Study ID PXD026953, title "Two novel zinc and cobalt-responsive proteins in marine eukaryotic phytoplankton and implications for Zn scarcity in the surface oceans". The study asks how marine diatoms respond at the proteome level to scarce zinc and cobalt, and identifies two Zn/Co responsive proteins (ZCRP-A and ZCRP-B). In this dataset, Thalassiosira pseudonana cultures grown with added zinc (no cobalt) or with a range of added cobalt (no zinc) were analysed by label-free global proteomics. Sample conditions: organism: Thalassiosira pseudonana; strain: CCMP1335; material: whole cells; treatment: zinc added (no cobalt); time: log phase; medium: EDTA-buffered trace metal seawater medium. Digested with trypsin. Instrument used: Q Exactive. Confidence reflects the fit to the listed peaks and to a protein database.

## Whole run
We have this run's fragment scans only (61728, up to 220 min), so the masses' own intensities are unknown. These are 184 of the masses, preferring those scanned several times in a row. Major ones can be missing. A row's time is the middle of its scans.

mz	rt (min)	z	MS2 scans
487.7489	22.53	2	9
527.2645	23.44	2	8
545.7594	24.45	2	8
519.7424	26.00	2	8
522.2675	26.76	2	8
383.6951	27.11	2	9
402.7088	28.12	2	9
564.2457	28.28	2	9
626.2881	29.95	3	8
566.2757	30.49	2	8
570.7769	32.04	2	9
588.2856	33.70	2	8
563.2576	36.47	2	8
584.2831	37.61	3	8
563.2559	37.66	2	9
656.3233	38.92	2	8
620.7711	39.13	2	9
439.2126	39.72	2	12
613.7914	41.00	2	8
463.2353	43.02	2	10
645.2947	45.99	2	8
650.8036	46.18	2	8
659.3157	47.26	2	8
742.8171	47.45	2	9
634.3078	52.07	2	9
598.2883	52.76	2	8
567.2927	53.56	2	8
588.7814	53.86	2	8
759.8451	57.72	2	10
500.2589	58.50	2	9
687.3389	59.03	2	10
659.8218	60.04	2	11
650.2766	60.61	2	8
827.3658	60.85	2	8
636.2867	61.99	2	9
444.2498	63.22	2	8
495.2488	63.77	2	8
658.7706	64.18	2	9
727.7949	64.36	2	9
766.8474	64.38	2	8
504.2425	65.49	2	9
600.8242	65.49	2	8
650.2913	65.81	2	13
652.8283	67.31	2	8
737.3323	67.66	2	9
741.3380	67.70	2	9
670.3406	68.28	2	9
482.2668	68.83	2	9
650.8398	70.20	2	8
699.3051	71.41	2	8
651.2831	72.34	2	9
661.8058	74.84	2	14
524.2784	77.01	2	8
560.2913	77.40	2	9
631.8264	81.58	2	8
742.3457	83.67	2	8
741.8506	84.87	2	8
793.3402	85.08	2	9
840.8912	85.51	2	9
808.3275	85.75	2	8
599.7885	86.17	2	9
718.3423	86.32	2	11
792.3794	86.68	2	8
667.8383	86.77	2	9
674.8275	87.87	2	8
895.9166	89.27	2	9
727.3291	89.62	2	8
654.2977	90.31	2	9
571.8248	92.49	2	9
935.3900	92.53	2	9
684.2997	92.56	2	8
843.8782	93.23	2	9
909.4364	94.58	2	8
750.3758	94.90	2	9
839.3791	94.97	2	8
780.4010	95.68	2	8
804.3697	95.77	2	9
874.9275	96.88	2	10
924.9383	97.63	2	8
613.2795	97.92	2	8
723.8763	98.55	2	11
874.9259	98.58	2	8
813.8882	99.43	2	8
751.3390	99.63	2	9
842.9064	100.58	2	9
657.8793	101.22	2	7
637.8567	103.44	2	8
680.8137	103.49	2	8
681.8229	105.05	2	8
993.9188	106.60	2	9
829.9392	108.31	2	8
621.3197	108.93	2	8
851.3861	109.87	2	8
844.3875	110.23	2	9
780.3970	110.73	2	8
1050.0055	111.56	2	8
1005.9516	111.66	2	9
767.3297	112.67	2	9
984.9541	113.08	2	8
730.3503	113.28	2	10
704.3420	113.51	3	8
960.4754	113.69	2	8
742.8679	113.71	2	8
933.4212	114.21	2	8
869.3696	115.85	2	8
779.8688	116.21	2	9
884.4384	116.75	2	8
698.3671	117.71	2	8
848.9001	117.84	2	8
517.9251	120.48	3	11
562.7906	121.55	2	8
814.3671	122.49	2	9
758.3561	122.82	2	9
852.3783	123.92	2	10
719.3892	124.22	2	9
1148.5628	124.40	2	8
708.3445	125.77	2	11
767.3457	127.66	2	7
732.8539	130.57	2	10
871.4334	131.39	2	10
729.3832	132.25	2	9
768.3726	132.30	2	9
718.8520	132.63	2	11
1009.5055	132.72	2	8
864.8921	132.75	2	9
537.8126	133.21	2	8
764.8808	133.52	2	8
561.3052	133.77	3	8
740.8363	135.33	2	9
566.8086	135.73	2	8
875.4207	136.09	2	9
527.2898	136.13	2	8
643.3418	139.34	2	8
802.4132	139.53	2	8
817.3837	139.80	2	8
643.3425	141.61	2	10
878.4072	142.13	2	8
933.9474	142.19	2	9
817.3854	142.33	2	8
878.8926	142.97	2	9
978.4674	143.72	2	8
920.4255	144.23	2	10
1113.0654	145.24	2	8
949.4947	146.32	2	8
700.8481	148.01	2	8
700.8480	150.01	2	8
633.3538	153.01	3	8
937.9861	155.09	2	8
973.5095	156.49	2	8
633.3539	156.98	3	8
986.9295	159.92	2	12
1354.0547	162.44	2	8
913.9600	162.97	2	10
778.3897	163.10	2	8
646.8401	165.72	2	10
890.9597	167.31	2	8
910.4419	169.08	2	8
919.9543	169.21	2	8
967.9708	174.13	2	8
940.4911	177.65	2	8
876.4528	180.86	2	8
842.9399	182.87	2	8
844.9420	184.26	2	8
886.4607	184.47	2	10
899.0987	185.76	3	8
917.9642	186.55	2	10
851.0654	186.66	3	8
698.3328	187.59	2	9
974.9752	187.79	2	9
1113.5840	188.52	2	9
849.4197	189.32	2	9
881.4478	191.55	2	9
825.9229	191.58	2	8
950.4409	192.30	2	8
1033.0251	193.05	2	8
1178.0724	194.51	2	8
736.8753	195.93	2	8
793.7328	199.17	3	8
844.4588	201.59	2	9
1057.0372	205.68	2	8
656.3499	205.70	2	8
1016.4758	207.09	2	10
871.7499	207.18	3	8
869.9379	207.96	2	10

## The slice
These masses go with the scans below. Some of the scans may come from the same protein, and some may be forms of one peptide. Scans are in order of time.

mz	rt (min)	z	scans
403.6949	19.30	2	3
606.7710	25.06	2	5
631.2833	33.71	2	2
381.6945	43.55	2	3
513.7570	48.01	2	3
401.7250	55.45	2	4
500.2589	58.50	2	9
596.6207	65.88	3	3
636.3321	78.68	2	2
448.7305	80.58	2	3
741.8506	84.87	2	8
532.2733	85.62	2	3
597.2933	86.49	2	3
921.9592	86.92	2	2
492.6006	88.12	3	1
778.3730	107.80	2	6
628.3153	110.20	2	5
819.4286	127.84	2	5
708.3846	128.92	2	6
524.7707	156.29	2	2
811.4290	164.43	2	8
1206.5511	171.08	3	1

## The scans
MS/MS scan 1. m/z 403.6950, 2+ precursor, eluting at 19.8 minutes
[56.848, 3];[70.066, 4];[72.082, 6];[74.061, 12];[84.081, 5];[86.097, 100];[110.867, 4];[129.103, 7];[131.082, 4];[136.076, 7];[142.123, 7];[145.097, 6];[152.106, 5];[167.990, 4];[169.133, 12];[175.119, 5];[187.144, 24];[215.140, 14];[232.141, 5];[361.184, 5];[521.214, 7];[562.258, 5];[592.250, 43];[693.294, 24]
Shortlist:
#1 LTAC[+57.0215]EGR (0.99)
Interpreted peaks: 175.119 is y1, 232.141 is y2, 361.184 is y3, 521.214 is y4, 592.250 is y5, 693.294 is y6, 215.140 is b2, 187.144 is a2, 74.061 is T immonium, 86.097 is L/I immonium

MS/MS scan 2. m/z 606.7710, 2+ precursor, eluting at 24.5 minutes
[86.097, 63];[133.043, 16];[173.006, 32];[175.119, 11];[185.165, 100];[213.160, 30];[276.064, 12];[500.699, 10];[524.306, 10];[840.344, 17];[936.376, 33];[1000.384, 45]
Shortlist:
#1 IVC[+57.0215]DNTM[+15.9949]TSR (0.80)
#2 something else (0.20)
Interpreted peaks: 175.119 is y1, 840.344 is y7, 1000.384 is y8, 500.699 is y8^2, 213.160 is b2, 185.165 is a2, 276.064 is int C[+57.0215]D, 86.097 is L/I immonium, 133.043 is C(cam) immonium

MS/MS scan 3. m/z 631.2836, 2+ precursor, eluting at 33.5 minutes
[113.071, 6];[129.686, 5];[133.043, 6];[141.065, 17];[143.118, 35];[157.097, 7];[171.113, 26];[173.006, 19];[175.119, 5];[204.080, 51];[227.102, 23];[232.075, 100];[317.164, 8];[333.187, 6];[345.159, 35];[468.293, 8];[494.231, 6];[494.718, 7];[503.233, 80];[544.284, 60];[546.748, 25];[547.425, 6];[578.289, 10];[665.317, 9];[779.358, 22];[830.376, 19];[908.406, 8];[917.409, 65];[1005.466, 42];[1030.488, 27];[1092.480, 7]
Shortlist:
#1 C[+57.0215]AISGNDPNTGR (0.99)
Interpreted peaks: 175.119 is y1, 333.187 is y3, 544.284 is y5, 830.376 is y8, 917.409 is y9, 1030.488 is y10, 232.075 is b2, 345.159 is b3, 133.043 is a1, 204.080 is a2, 317.164 is a3
Likely co-fragmented peptide: GISPENSSTGSAR, 2+, precursor 631.80. Ions: 171.113 is b2, 578.289 is y6, 665.317 is y7, 908.406 is y9, 1005.466 is y10

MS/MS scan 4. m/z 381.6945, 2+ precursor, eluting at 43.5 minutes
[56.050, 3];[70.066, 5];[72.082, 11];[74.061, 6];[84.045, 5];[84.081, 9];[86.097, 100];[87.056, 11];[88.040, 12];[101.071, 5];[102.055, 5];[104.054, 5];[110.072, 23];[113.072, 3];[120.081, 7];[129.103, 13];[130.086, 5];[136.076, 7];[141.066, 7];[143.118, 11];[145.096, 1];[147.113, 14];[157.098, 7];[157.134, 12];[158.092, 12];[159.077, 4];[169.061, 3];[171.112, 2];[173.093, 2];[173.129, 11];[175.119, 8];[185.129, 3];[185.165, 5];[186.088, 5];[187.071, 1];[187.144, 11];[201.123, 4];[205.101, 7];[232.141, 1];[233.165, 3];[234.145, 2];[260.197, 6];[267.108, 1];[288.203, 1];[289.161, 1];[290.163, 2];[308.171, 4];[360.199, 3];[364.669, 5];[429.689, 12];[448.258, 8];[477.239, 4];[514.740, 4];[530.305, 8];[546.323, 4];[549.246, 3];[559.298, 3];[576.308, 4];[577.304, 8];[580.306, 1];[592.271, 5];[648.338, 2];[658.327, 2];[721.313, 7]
Shortlist:
#1 NAEGMLK (0.80)
#2 something else (0.20)
Interpreted peaks: 147.113 is y1, 260.197 is y2, 448.258 is y4, 577.304 is y5, 648.338 is y6, 186.088 is b2, 129.103 is y1-H2O, 130.086 is y1-NH3, 169.061 is b2-NH3, 87.056 is a1, 158.092 is a2, 84.045 is E-H2O immonium, 84.081 is K-NH3 immonium, 86.097 is L/I immonium, 102.055 is E immonium, 104.054 is M immonium

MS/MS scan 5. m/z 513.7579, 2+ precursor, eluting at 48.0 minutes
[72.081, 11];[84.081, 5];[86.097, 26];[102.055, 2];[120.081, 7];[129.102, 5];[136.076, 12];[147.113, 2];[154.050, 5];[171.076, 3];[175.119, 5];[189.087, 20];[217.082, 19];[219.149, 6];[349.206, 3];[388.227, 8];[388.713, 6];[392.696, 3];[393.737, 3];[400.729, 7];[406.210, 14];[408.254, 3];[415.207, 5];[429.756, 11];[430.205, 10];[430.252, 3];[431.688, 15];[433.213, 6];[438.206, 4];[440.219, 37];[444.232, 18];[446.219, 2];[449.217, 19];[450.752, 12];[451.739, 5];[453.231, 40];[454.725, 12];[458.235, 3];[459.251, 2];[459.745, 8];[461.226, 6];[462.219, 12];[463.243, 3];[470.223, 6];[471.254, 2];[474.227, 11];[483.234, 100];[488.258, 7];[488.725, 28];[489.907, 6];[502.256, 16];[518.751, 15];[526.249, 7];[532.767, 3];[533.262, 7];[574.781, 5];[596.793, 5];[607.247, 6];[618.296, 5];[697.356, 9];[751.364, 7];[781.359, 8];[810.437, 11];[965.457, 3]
Shortlist:
#1 SEINAYTTK (0.95)
Interpreted peaks: 147.113 is y1, 349.206 is y3, 697.356 is y6, 810.437 is y7, 217.082 is b2, 129.102 is y1-H2O, 189.087 is a2, 84.081 is K-NH3 immonium, 86.097 is L/I immonium, 102.055 is E immonium, 136.076 is Y immonium

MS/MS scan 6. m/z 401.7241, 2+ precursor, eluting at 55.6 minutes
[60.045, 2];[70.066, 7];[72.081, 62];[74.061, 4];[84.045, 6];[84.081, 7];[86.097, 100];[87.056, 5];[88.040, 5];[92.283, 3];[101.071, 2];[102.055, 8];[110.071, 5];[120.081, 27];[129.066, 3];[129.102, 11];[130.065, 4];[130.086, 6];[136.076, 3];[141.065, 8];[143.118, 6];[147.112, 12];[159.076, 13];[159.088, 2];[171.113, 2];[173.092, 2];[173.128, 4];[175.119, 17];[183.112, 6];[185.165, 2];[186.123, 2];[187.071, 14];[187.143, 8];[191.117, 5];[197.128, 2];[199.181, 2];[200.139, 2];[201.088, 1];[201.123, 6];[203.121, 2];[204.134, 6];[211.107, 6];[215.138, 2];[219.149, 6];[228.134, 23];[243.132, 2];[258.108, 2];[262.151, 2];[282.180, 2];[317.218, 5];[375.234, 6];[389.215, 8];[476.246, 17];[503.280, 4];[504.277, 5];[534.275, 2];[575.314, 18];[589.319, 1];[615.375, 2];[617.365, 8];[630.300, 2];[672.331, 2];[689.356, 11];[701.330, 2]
Shortlist:
#1 LNVSVDR (0.95)
Interpreted peaks: 175.119 is y1, 389.215 is y3, 476.246 is y4, 575.314 is y5, 689.356 is y6, 228.134 is b2, 672.331 is y6-NH3, 211.107 is b2-NH3, 200.139 is a2, 60.045 is S immonium, 72.081 is V immonium, 86.097 is L/I immonium, 87.056 is N immonium, 88.040 is D immonium

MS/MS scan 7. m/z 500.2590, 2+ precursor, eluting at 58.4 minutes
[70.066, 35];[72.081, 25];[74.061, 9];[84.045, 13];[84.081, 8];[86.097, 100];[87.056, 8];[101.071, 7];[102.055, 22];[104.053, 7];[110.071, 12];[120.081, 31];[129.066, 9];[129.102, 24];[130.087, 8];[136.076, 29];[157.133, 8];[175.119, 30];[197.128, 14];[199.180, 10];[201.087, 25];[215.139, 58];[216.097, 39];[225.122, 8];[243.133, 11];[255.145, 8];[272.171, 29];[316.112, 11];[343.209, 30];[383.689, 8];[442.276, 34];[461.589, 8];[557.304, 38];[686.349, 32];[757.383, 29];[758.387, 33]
Shortlist:
#1 ELAEDVAPR (0.99)
Interpreted peaks: 175.119 is y1, 272.171 is y2, 343.209 is y3, 442.276 is y4, 557.304 is y5, 686.349 is y6, 757.383 is y7, 243.133 is b2, 255.145 is y2-NH3, 225.122 is b2-H2O, 102.055 is a1, 215.139 is a2, 201.087 is int AE, 316.112 is int AED, 70.066 is P immonium, 72.081 is V immonium, 84.045 is E-H2O immonium, 86.097 is L/I immonium

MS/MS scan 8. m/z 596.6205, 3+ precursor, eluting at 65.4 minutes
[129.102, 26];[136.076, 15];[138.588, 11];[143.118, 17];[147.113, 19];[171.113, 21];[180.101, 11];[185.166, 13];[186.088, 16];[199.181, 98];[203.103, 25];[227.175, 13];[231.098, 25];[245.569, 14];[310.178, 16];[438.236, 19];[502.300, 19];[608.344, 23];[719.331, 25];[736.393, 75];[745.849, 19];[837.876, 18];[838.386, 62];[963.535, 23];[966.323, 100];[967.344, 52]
Shortlist:
#1 IGQNGPHTSC[+57.0215]GAGIGAYK (0.90)
Interpreted peaks: 147.113 is y1, 310.178 is y2, 438.236 is y4, 608.344 is y6, 736.393 is y8, 837.876 is y17^2, 171.113 is b2, 129.102 is y1-H2O, 143.118 is a2, 186.088 is int GAG, 136.076 is Y immonium

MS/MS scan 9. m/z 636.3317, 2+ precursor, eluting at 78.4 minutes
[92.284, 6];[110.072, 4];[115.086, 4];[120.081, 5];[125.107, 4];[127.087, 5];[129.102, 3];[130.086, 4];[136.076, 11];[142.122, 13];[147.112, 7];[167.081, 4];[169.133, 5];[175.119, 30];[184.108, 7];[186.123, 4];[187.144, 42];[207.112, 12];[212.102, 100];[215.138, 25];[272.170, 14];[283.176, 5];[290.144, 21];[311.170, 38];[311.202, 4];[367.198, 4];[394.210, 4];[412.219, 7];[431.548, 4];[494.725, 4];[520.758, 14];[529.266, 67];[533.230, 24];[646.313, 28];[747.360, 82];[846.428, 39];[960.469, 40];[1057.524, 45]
Shortlist:
#1 LTPNVTLNEDR (0.99)
Interpreted peaks: 175.119 is y1, 290.144 is y2, 533.230 is y4, 646.313 is y5, 747.360 is y6, 846.428 is y7, 960.469 is y8, 1057.524 is y9, 529.266 is y9^2, 215.138 is b2, 187.144 is a2, 184.108 is int PN-CO, 212.102 is int PN, 311.170 is int PNV, 412.219 is int TPNV

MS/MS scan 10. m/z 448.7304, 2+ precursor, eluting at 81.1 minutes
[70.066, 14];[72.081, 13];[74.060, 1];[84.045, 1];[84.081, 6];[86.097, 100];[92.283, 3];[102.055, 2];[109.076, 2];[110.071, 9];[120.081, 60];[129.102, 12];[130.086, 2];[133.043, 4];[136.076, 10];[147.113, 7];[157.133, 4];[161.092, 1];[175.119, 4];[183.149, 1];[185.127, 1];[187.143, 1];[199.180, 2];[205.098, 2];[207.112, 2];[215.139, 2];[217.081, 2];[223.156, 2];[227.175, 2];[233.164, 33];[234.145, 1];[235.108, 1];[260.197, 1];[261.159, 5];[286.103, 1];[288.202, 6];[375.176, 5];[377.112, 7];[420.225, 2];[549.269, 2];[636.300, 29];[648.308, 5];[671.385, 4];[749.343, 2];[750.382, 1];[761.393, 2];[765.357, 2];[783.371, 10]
Shortlist:
#1 LFSEC[+57.0215]IK (0.99)
Interpreted peaks: 147.113 is y1, 260.197 is y2, 420.225 is y3, 549.269 is y4, 636.300 is y5, 783.371 is y6, 261.159 is b2, 129.102 is y1-H2O, 130.086 is y1-NH3, 765.357 is y6-H2O, 233.164 is a2, 207.112 is int FS-CO, 217.081 is int SE, 235.108 is int FS, 377.112 is int SEC[+57.0215], 84.045 is E-H2O immonium, 84.081 is K-NH3 immonium, 86.097 is L/I immonium, 102.055 is E immonium, 120.081 is F immonium, 133.043 is C(cam) immonium

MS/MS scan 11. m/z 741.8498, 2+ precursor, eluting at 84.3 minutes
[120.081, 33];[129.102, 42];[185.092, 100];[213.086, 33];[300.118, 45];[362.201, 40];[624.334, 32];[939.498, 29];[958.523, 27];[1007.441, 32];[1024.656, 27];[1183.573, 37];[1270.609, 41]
Shortlist:
#1 DPSDETITYVTNK (0.90)
Interpreted peaks: 362.201 is y3, 624.334 is y5, 939.498 is y8, 1183.573 is y10, 1270.609 is y11, 213.086 is b2, 300.118 is b3, 129.102 is y1-H2O, 185.092 is a2

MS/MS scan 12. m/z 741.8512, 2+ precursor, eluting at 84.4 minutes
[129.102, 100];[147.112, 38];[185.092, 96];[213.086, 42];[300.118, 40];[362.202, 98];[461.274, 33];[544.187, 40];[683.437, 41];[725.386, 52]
The same precursor as scan 11 and at about the same time. Shared peaks include that scan's b2, b3 and y3.
Shortlist:
#1 DPSDETITYVTNK (0.99)
Interpreted peaks: 147.112 is y1, 362.202 is y3, 461.274 is y4, 725.386 is y6, 213.086 is b2, 300.118 is b3, 544.187 is b5, 129.102 is y1-H2O, 185.092 is a2

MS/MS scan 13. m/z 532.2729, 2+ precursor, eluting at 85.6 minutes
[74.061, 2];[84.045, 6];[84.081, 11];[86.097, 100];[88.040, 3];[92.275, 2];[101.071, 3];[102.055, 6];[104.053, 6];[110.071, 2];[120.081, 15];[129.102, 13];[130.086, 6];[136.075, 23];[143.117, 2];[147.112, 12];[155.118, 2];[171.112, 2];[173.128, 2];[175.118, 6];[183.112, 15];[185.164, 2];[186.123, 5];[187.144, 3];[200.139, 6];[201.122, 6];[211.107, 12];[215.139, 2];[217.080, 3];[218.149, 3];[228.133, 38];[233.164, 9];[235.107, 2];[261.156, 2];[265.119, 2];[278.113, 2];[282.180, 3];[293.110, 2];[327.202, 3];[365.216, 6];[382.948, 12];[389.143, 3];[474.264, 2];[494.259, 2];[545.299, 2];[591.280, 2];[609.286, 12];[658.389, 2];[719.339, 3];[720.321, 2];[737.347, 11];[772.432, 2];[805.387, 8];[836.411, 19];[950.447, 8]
Shortlist:
#1 LNVQDEFAK (0.99)
Interpreted peaks: 147.112 is y1, 218.149 is y2, 365.216 is y3, 494.259 is y4, 609.286 is y5, 737.347 is y6, 836.411 is y7, 950.447 is y8, 228.133 is b2, 327.202 is b3, 129.102 is y1-H2O, 130.086 is y1-NH3, 201.122 is y2-NH3, 591.280 is y5-H2O, 719.339 is y6-H2O, 720.321 is y6-NH3, 211.107 is b2-NH3, 200.139 is a2, 84.045 is E-H2O immonium, 84.081 is K-NH3 immonium, 86.097 is L/I immonium, 88.040 is D immonium, 101.071 is Q immonium, 102.055 is E immonium, 120.081 is F immonium

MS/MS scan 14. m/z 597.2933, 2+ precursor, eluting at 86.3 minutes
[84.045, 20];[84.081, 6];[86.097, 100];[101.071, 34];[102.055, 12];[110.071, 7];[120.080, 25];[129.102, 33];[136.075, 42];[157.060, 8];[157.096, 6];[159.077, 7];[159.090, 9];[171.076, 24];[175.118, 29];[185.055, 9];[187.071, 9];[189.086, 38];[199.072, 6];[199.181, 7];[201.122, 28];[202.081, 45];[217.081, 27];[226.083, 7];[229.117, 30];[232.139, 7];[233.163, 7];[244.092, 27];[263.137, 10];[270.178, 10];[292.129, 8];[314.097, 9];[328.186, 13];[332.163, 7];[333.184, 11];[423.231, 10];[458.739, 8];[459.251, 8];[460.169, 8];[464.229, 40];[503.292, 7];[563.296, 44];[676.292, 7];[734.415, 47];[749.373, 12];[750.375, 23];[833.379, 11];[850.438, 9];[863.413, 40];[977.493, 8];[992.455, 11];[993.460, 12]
Shortlist:
#1 SEQDPTLTFR (0.90)
Interpreted peaks: 175.118 is y1, 423.231 is y3, 734.415 is y6, 977.493 is y8, 217.081 is b2, 460.169 is b4, 199.072 is b2-H2O, 189.086 is a2, 84.045 is E-H2O immonium, 86.097 is L/I immonium, 101.071 is Q immonium, 102.055 is E immonium, 120.080 is F immonium

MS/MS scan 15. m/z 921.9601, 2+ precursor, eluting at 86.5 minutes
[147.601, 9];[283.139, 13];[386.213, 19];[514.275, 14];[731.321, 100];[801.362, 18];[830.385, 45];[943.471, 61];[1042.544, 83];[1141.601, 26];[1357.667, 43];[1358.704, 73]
Shortlist:
#1 AASAGQSEVVLVGC[+57.0215]GAPNR (0.90)
Interpreted peaks: 386.213 is y3, 514.275 is y5, 731.321 is y7, 830.385 is y8, 943.471 is y9, 1042.544 is y10, 1141.601 is y11, 1357.667 is y13, 801.362 is b9, 283.139 is b4-H2O

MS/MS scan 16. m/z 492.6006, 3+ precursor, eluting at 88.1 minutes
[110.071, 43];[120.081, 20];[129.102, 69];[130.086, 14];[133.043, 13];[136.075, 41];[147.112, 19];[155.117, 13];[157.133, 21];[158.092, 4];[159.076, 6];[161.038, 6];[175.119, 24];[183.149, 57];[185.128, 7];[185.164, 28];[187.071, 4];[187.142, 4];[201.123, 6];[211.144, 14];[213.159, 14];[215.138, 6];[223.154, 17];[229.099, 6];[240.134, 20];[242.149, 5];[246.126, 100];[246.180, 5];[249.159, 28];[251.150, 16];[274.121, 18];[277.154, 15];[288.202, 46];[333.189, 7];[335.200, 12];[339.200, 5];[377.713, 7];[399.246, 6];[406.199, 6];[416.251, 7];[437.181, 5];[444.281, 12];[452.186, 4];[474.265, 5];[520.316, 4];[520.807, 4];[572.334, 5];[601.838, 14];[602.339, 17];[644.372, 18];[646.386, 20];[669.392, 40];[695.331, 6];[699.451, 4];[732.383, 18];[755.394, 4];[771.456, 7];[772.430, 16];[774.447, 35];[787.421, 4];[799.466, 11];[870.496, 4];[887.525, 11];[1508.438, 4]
Shortlist:
#1 C[+57.0215]IYLEKPGAPTVK (0.99)
Interpreted peaks: 147.112 is y1, 246.180 is y2, 444.281 is y4, 572.334 is y6, 669.392 is y7, 335.200 is y7^2, 399.246 is y8^2, 601.838 is y11^2, 274.121 is b2, 437.181 is b3, 129.102 is y1-H2O, 130.086 is y1-NH3, 249.159 is y5-H2O^2, 133.043 is a1, 246.126 is a2, 406.199 is int YLE, 136.075 is Y immonium, 602.339 is y11^2 13C

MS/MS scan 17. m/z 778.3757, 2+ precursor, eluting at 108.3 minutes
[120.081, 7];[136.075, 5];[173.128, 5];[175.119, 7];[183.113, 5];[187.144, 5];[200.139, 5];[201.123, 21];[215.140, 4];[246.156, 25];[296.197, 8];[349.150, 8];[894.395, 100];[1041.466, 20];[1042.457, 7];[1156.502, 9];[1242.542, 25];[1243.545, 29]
Shortlist:
#1 VTISNFPGSEYDAR (0.90)
Interpreted peaks: 175.119 is y1, 246.156 is y2, 894.395 is y8, 1041.466 is y9, 1242.542 is y11, 201.123 is b2, 183.113 is b2-H2O, 296.197 is b3-H2O, 173.128 is a2, 187.144 is int TI-CO, 215.140 is int TI, 349.150 is int SNF, 120.081 is F immonium, 136.075 is Y immonium, 1243.545 is y11 13C

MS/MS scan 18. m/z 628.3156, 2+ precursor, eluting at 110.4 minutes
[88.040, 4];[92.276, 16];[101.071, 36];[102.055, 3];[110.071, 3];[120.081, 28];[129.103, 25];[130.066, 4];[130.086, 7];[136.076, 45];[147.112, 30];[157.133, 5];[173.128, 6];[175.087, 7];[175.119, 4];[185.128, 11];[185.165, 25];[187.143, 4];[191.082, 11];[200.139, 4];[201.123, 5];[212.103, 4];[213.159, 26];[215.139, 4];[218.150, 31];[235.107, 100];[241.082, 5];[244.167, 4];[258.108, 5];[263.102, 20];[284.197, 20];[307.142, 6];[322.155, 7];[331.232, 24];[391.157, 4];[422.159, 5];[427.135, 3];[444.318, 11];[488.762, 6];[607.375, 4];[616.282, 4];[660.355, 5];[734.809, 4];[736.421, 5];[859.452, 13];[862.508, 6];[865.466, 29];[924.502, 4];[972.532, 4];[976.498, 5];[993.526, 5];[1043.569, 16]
Shortlist:
#1 DFQEEYIIAK (0.99)
Interpreted peaks: 147.112 is y1, 218.150 is y2, 331.232 is y3, 444.318 is y4, 607.375 is y5, 736.421 is y6, 865.466 is y7, 993.526 is y8, 263.102 is b2, 391.157 is b3, 129.103 is y1-H2O, 130.086 is y1-NH3, 200.139 is y2-H2O, 201.123 is y2-NH3, 976.498 is y8-NH3, 88.040 is a1, 235.107 is a2, 157.133 is int IA-CO, 185.128 is int IA, 258.108 is int QE, 422.159 is int EEY, 101.071 is Q immonium, 102.055 is E immonium, 120.081 is F immonium, 136.076 is Y immonium

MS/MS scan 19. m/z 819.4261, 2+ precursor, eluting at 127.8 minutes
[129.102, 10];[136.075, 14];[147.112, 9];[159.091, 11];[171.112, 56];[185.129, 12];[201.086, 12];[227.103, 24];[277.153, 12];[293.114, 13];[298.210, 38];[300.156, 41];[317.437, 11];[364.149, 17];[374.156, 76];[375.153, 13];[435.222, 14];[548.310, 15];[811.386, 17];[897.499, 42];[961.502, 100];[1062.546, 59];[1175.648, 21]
Shortlist:
#1 VAEYLTPTLM[+15.9949]DQLK (0.90)
Interpreted peaks: 147.112 is y1, 961.502 is y8, 1062.546 is y9, 1175.648 is y10, 171.112 is b2, 300.156 is b3, 129.102 is y1-H2O, 897.499 is y8-CH4SO, 201.086 is int AE, 277.153 is int YL, 293.114 is int EY, 364.149 is int AEY, 136.075 is Y immonium

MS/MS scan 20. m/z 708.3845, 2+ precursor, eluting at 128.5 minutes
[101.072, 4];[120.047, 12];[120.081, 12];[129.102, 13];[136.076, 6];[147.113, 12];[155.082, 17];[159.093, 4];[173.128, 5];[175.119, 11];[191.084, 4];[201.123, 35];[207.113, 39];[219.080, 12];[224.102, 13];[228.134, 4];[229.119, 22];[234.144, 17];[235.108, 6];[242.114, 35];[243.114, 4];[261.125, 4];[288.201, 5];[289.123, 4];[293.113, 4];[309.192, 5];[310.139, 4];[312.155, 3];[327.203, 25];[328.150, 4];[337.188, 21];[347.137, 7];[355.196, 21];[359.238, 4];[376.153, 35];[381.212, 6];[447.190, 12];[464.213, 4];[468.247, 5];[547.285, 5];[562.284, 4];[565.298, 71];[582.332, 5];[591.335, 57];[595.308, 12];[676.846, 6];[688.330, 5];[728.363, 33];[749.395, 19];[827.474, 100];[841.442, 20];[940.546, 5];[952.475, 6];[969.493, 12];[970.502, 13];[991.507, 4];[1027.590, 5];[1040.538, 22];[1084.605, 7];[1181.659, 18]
Shortlist:
#1 SFPGSLPNSAVALR (0.99)
Interpreted peaks: 175.119 is y1, 288.201 is y2, 359.238 is y3, 827.474 is y8, 940.546 is y9, 1027.590 is y10, 1084.605 is y11, 1181.659 is y12, 591.335 is y12^2, 235.108 is b2, 582.332 is y12-H2O^2, 207.113 is a2, 224.102 is int PGS-H2O, 242.114 is int PGS, 355.196 is int PGSL, 120.081 is F immonium
Likely co-fragmented peptide: DLM[+15.9949]AQLYPSFSK, 2+, precursor 708.35. Ions: 147.113 is y1, 229.119 is b2, 234.144 is y2, 376.153 is b3, 381.212 is y3, 447.190 is b4, 468.247 is y4, 565.298 is y5, 688.330 is b6, 728.363 is y6, 841.442 is y7, 1040.538 is y9

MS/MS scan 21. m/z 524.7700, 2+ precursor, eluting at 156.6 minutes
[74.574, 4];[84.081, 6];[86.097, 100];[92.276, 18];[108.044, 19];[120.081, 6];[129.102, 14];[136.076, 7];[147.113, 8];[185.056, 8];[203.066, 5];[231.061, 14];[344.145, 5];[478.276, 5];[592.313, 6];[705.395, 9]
Shortlist:
#1 DDLLNSLMK (0.99)
Interpreted peaks: 147.113 is y1, 592.313 is y5, 705.395 is y6, 231.061 is b2, 344.145 is b3, 129.102 is y1-H2O, 203.066 is a2, 84.081 is K-NH3 immonium, 86.097 is L/I immonium

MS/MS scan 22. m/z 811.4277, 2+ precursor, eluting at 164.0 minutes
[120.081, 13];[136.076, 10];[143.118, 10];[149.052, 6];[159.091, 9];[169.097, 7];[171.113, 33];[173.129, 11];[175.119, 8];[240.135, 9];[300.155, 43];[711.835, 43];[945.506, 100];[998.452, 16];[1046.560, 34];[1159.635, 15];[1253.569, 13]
Relative to scan 19, this peptide measures about 16.00 Da lighter. Recurring here: scan 19's b2 and b3. Moved by the same mass: that scan's y8 to 945.506, y9 to 1046.560, y10 to 1159.635.
Shortlist:
#1 VAEYLTPTLMDQLK (0.90)
Interpreted peaks: 945.506 is y8, 1046.560 is y9, 1159.635 is y10, 171.113 is b2, 300.155 is b3, 143.118 is a2, 136.076 is Y immonium

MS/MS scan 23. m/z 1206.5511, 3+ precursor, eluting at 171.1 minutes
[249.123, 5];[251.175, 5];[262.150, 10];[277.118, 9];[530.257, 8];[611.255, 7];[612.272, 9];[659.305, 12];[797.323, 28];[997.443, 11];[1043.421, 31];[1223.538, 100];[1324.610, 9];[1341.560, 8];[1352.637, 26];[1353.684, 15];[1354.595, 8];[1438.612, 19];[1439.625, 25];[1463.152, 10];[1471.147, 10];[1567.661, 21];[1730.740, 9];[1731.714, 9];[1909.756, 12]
Shortlist:
#1 EFAETVPGSHVTFVSNNAYENTPESLGEC[+57.0215]FER (0.90)
Interpreted peaks: 611.255 is y4, 797.323 is y6, 997.443 is y8, 1223.538 is y10, 612.272 is y10^2, 1324.610 is y11, 1438.612 is y12, 1567.661 is y13, 1730.740 is y14, 1471.147 is y26^2, 277.118 is b2, 1354.595 is b25^2, 659.305 is b6-H2O, 249.123 is a2, 1439.625 is y12 13C

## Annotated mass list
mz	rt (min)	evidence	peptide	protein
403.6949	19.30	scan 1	LTAC[+57.0215]EGR	V-type h-ATPase subunit (B8C6R8)
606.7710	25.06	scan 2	IVC[+57.0215]DNTM[+15.9949]TSR (uncertain)	V-type h-ATPase subunit (B8C6R8), if the peptide is right
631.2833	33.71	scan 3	C[+57.0215]AISGNDPNTGR	THAPSDRAFT_2779
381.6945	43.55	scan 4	NAEGMLK (uncertain)	Gfo/Idh/MocA-like oxidoreductase N-terminal domain-containing protein (B8C8L9), if the peptide is right
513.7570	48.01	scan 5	SEINAYTTK	Limiting CO2-inducible protein B/C beta carbonyic anhydrase domain-containing protein (B8BPY6)
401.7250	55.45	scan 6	LNVSVDR	Enoyl reductase (ER) domain-containing protein (B8BXD9)
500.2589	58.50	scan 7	ELAEDVAPR	THAPSDRAFT_2779
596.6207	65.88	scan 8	IGQNGPHTSC[+57.0215]GAGIGAYK	Limiting CO2-inducible protein B/C beta carbonyic anhydrase domain-containing protein (B8BPY6)
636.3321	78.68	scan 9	LTPNVTLNEDR	V-type h-ATPase subunit (B8C6R8)
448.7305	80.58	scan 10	LFSEC[+57.0215]IK	Gfo/Idh/MocA-like oxidoreductase N-terminal domain-containing protein (B8C8L9)
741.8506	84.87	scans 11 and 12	DPSDETITYVTNK	Limiting CO2-inducible protein B/C beta carbonyic anhydrase domain-containing protein (B8BPY6)
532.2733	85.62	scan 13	LNVQDEFAK	V-type h-ATPase subunit (B8C6R8)
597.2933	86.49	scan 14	SEQDPTLTFR	SDH1
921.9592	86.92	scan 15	AASAGQSEVVLVGC[+57.0215]GAPNR	Gfo/Idh/MocA-like oxidoreductase N-terminal domain-containing protein (B8C8L9)
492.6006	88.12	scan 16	C[+57.0215]IYLEKPGAPTVK	a variant or close relative of Gfo/Idh/MocA-like oxidoreductase N-terminal domain-containing protein (B8C8L9)
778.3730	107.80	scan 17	VTISNFPGSEYDAR	THAPSDRAFT_2779
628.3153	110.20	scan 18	DFQEEYIIAK	Limiting CO2-inducible protein B/C beta carbonyic anhydrase domain-containing protein (B8BPY6)
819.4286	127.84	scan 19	VAEYLTPTLM[+15.9949]DQLK	Gfo/Idh/MocA-like oxidoreductase N-terminal domain-containing protein (B8C8L9)
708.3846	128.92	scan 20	SFPGSLPNSAVALR	Limiting CO2-inducible protein B/C beta carbonyic anhydrase domain-containing protein (B8BPY6)
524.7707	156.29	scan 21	DDLLNSLMK	V-type h-ATPase subunit (B8C6R8)
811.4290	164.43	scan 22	VAEYLTPTLMDQLK	Gfo/Idh/MocA-like oxidoreductase N-terminal domain-containing protein (B8C8L9)
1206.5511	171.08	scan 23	EFAETVPGSHVTFVSNNAYENTPESLGEC[+57.0215]FER	Gfo/Idh/MocA-like oxidoreductase N-terminal domain-containing protein (B8C8L9)

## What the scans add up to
- Scans 1, 9, 13 and 21: 4 peptides of V-type h-ATPase subunit (THAPSDRAFT_29117, B8C6R8, Thalassiosira pseudonana). These scans cover residues 37-45, 74-82, 152-162 and 176-182 of its 212 residues. Scan 2 may belong here too.
- Scans 3, 7 and 17: 3 peptides of Arginine biosynthesis bifunctional protein ArgJ, mitochondrial (THAPSDRAFT_2779, B8BVB6, Thalassiosira pseudonana). These scans cover residues 200-208, 348-361 and 375-386 of its 488 residues.
- Scans 5, 8, 11, 12, 18 and 20: 5 peptides of Limiting CO2-inducible protein B/C beta carbonyic anhydrase domain-containing protein (THAPSDRAFT_1093, B8BPY6, Thalassiosira pseudonana). These scans cover residues 95-108, 206-223, 242-251, 263-275 and 286-294 of its 850 residues.
- Scans 10, 15, 16, 19, 22 and 23: 5 peptides of Gfo/Idh/MocA-like oxidoreductase N-terminal domain-containing protein (THAPSDRAFT_269459, B8C8L9, Thalassiosira pseudonana) or of its close relatives. Scan 4 may belong here too.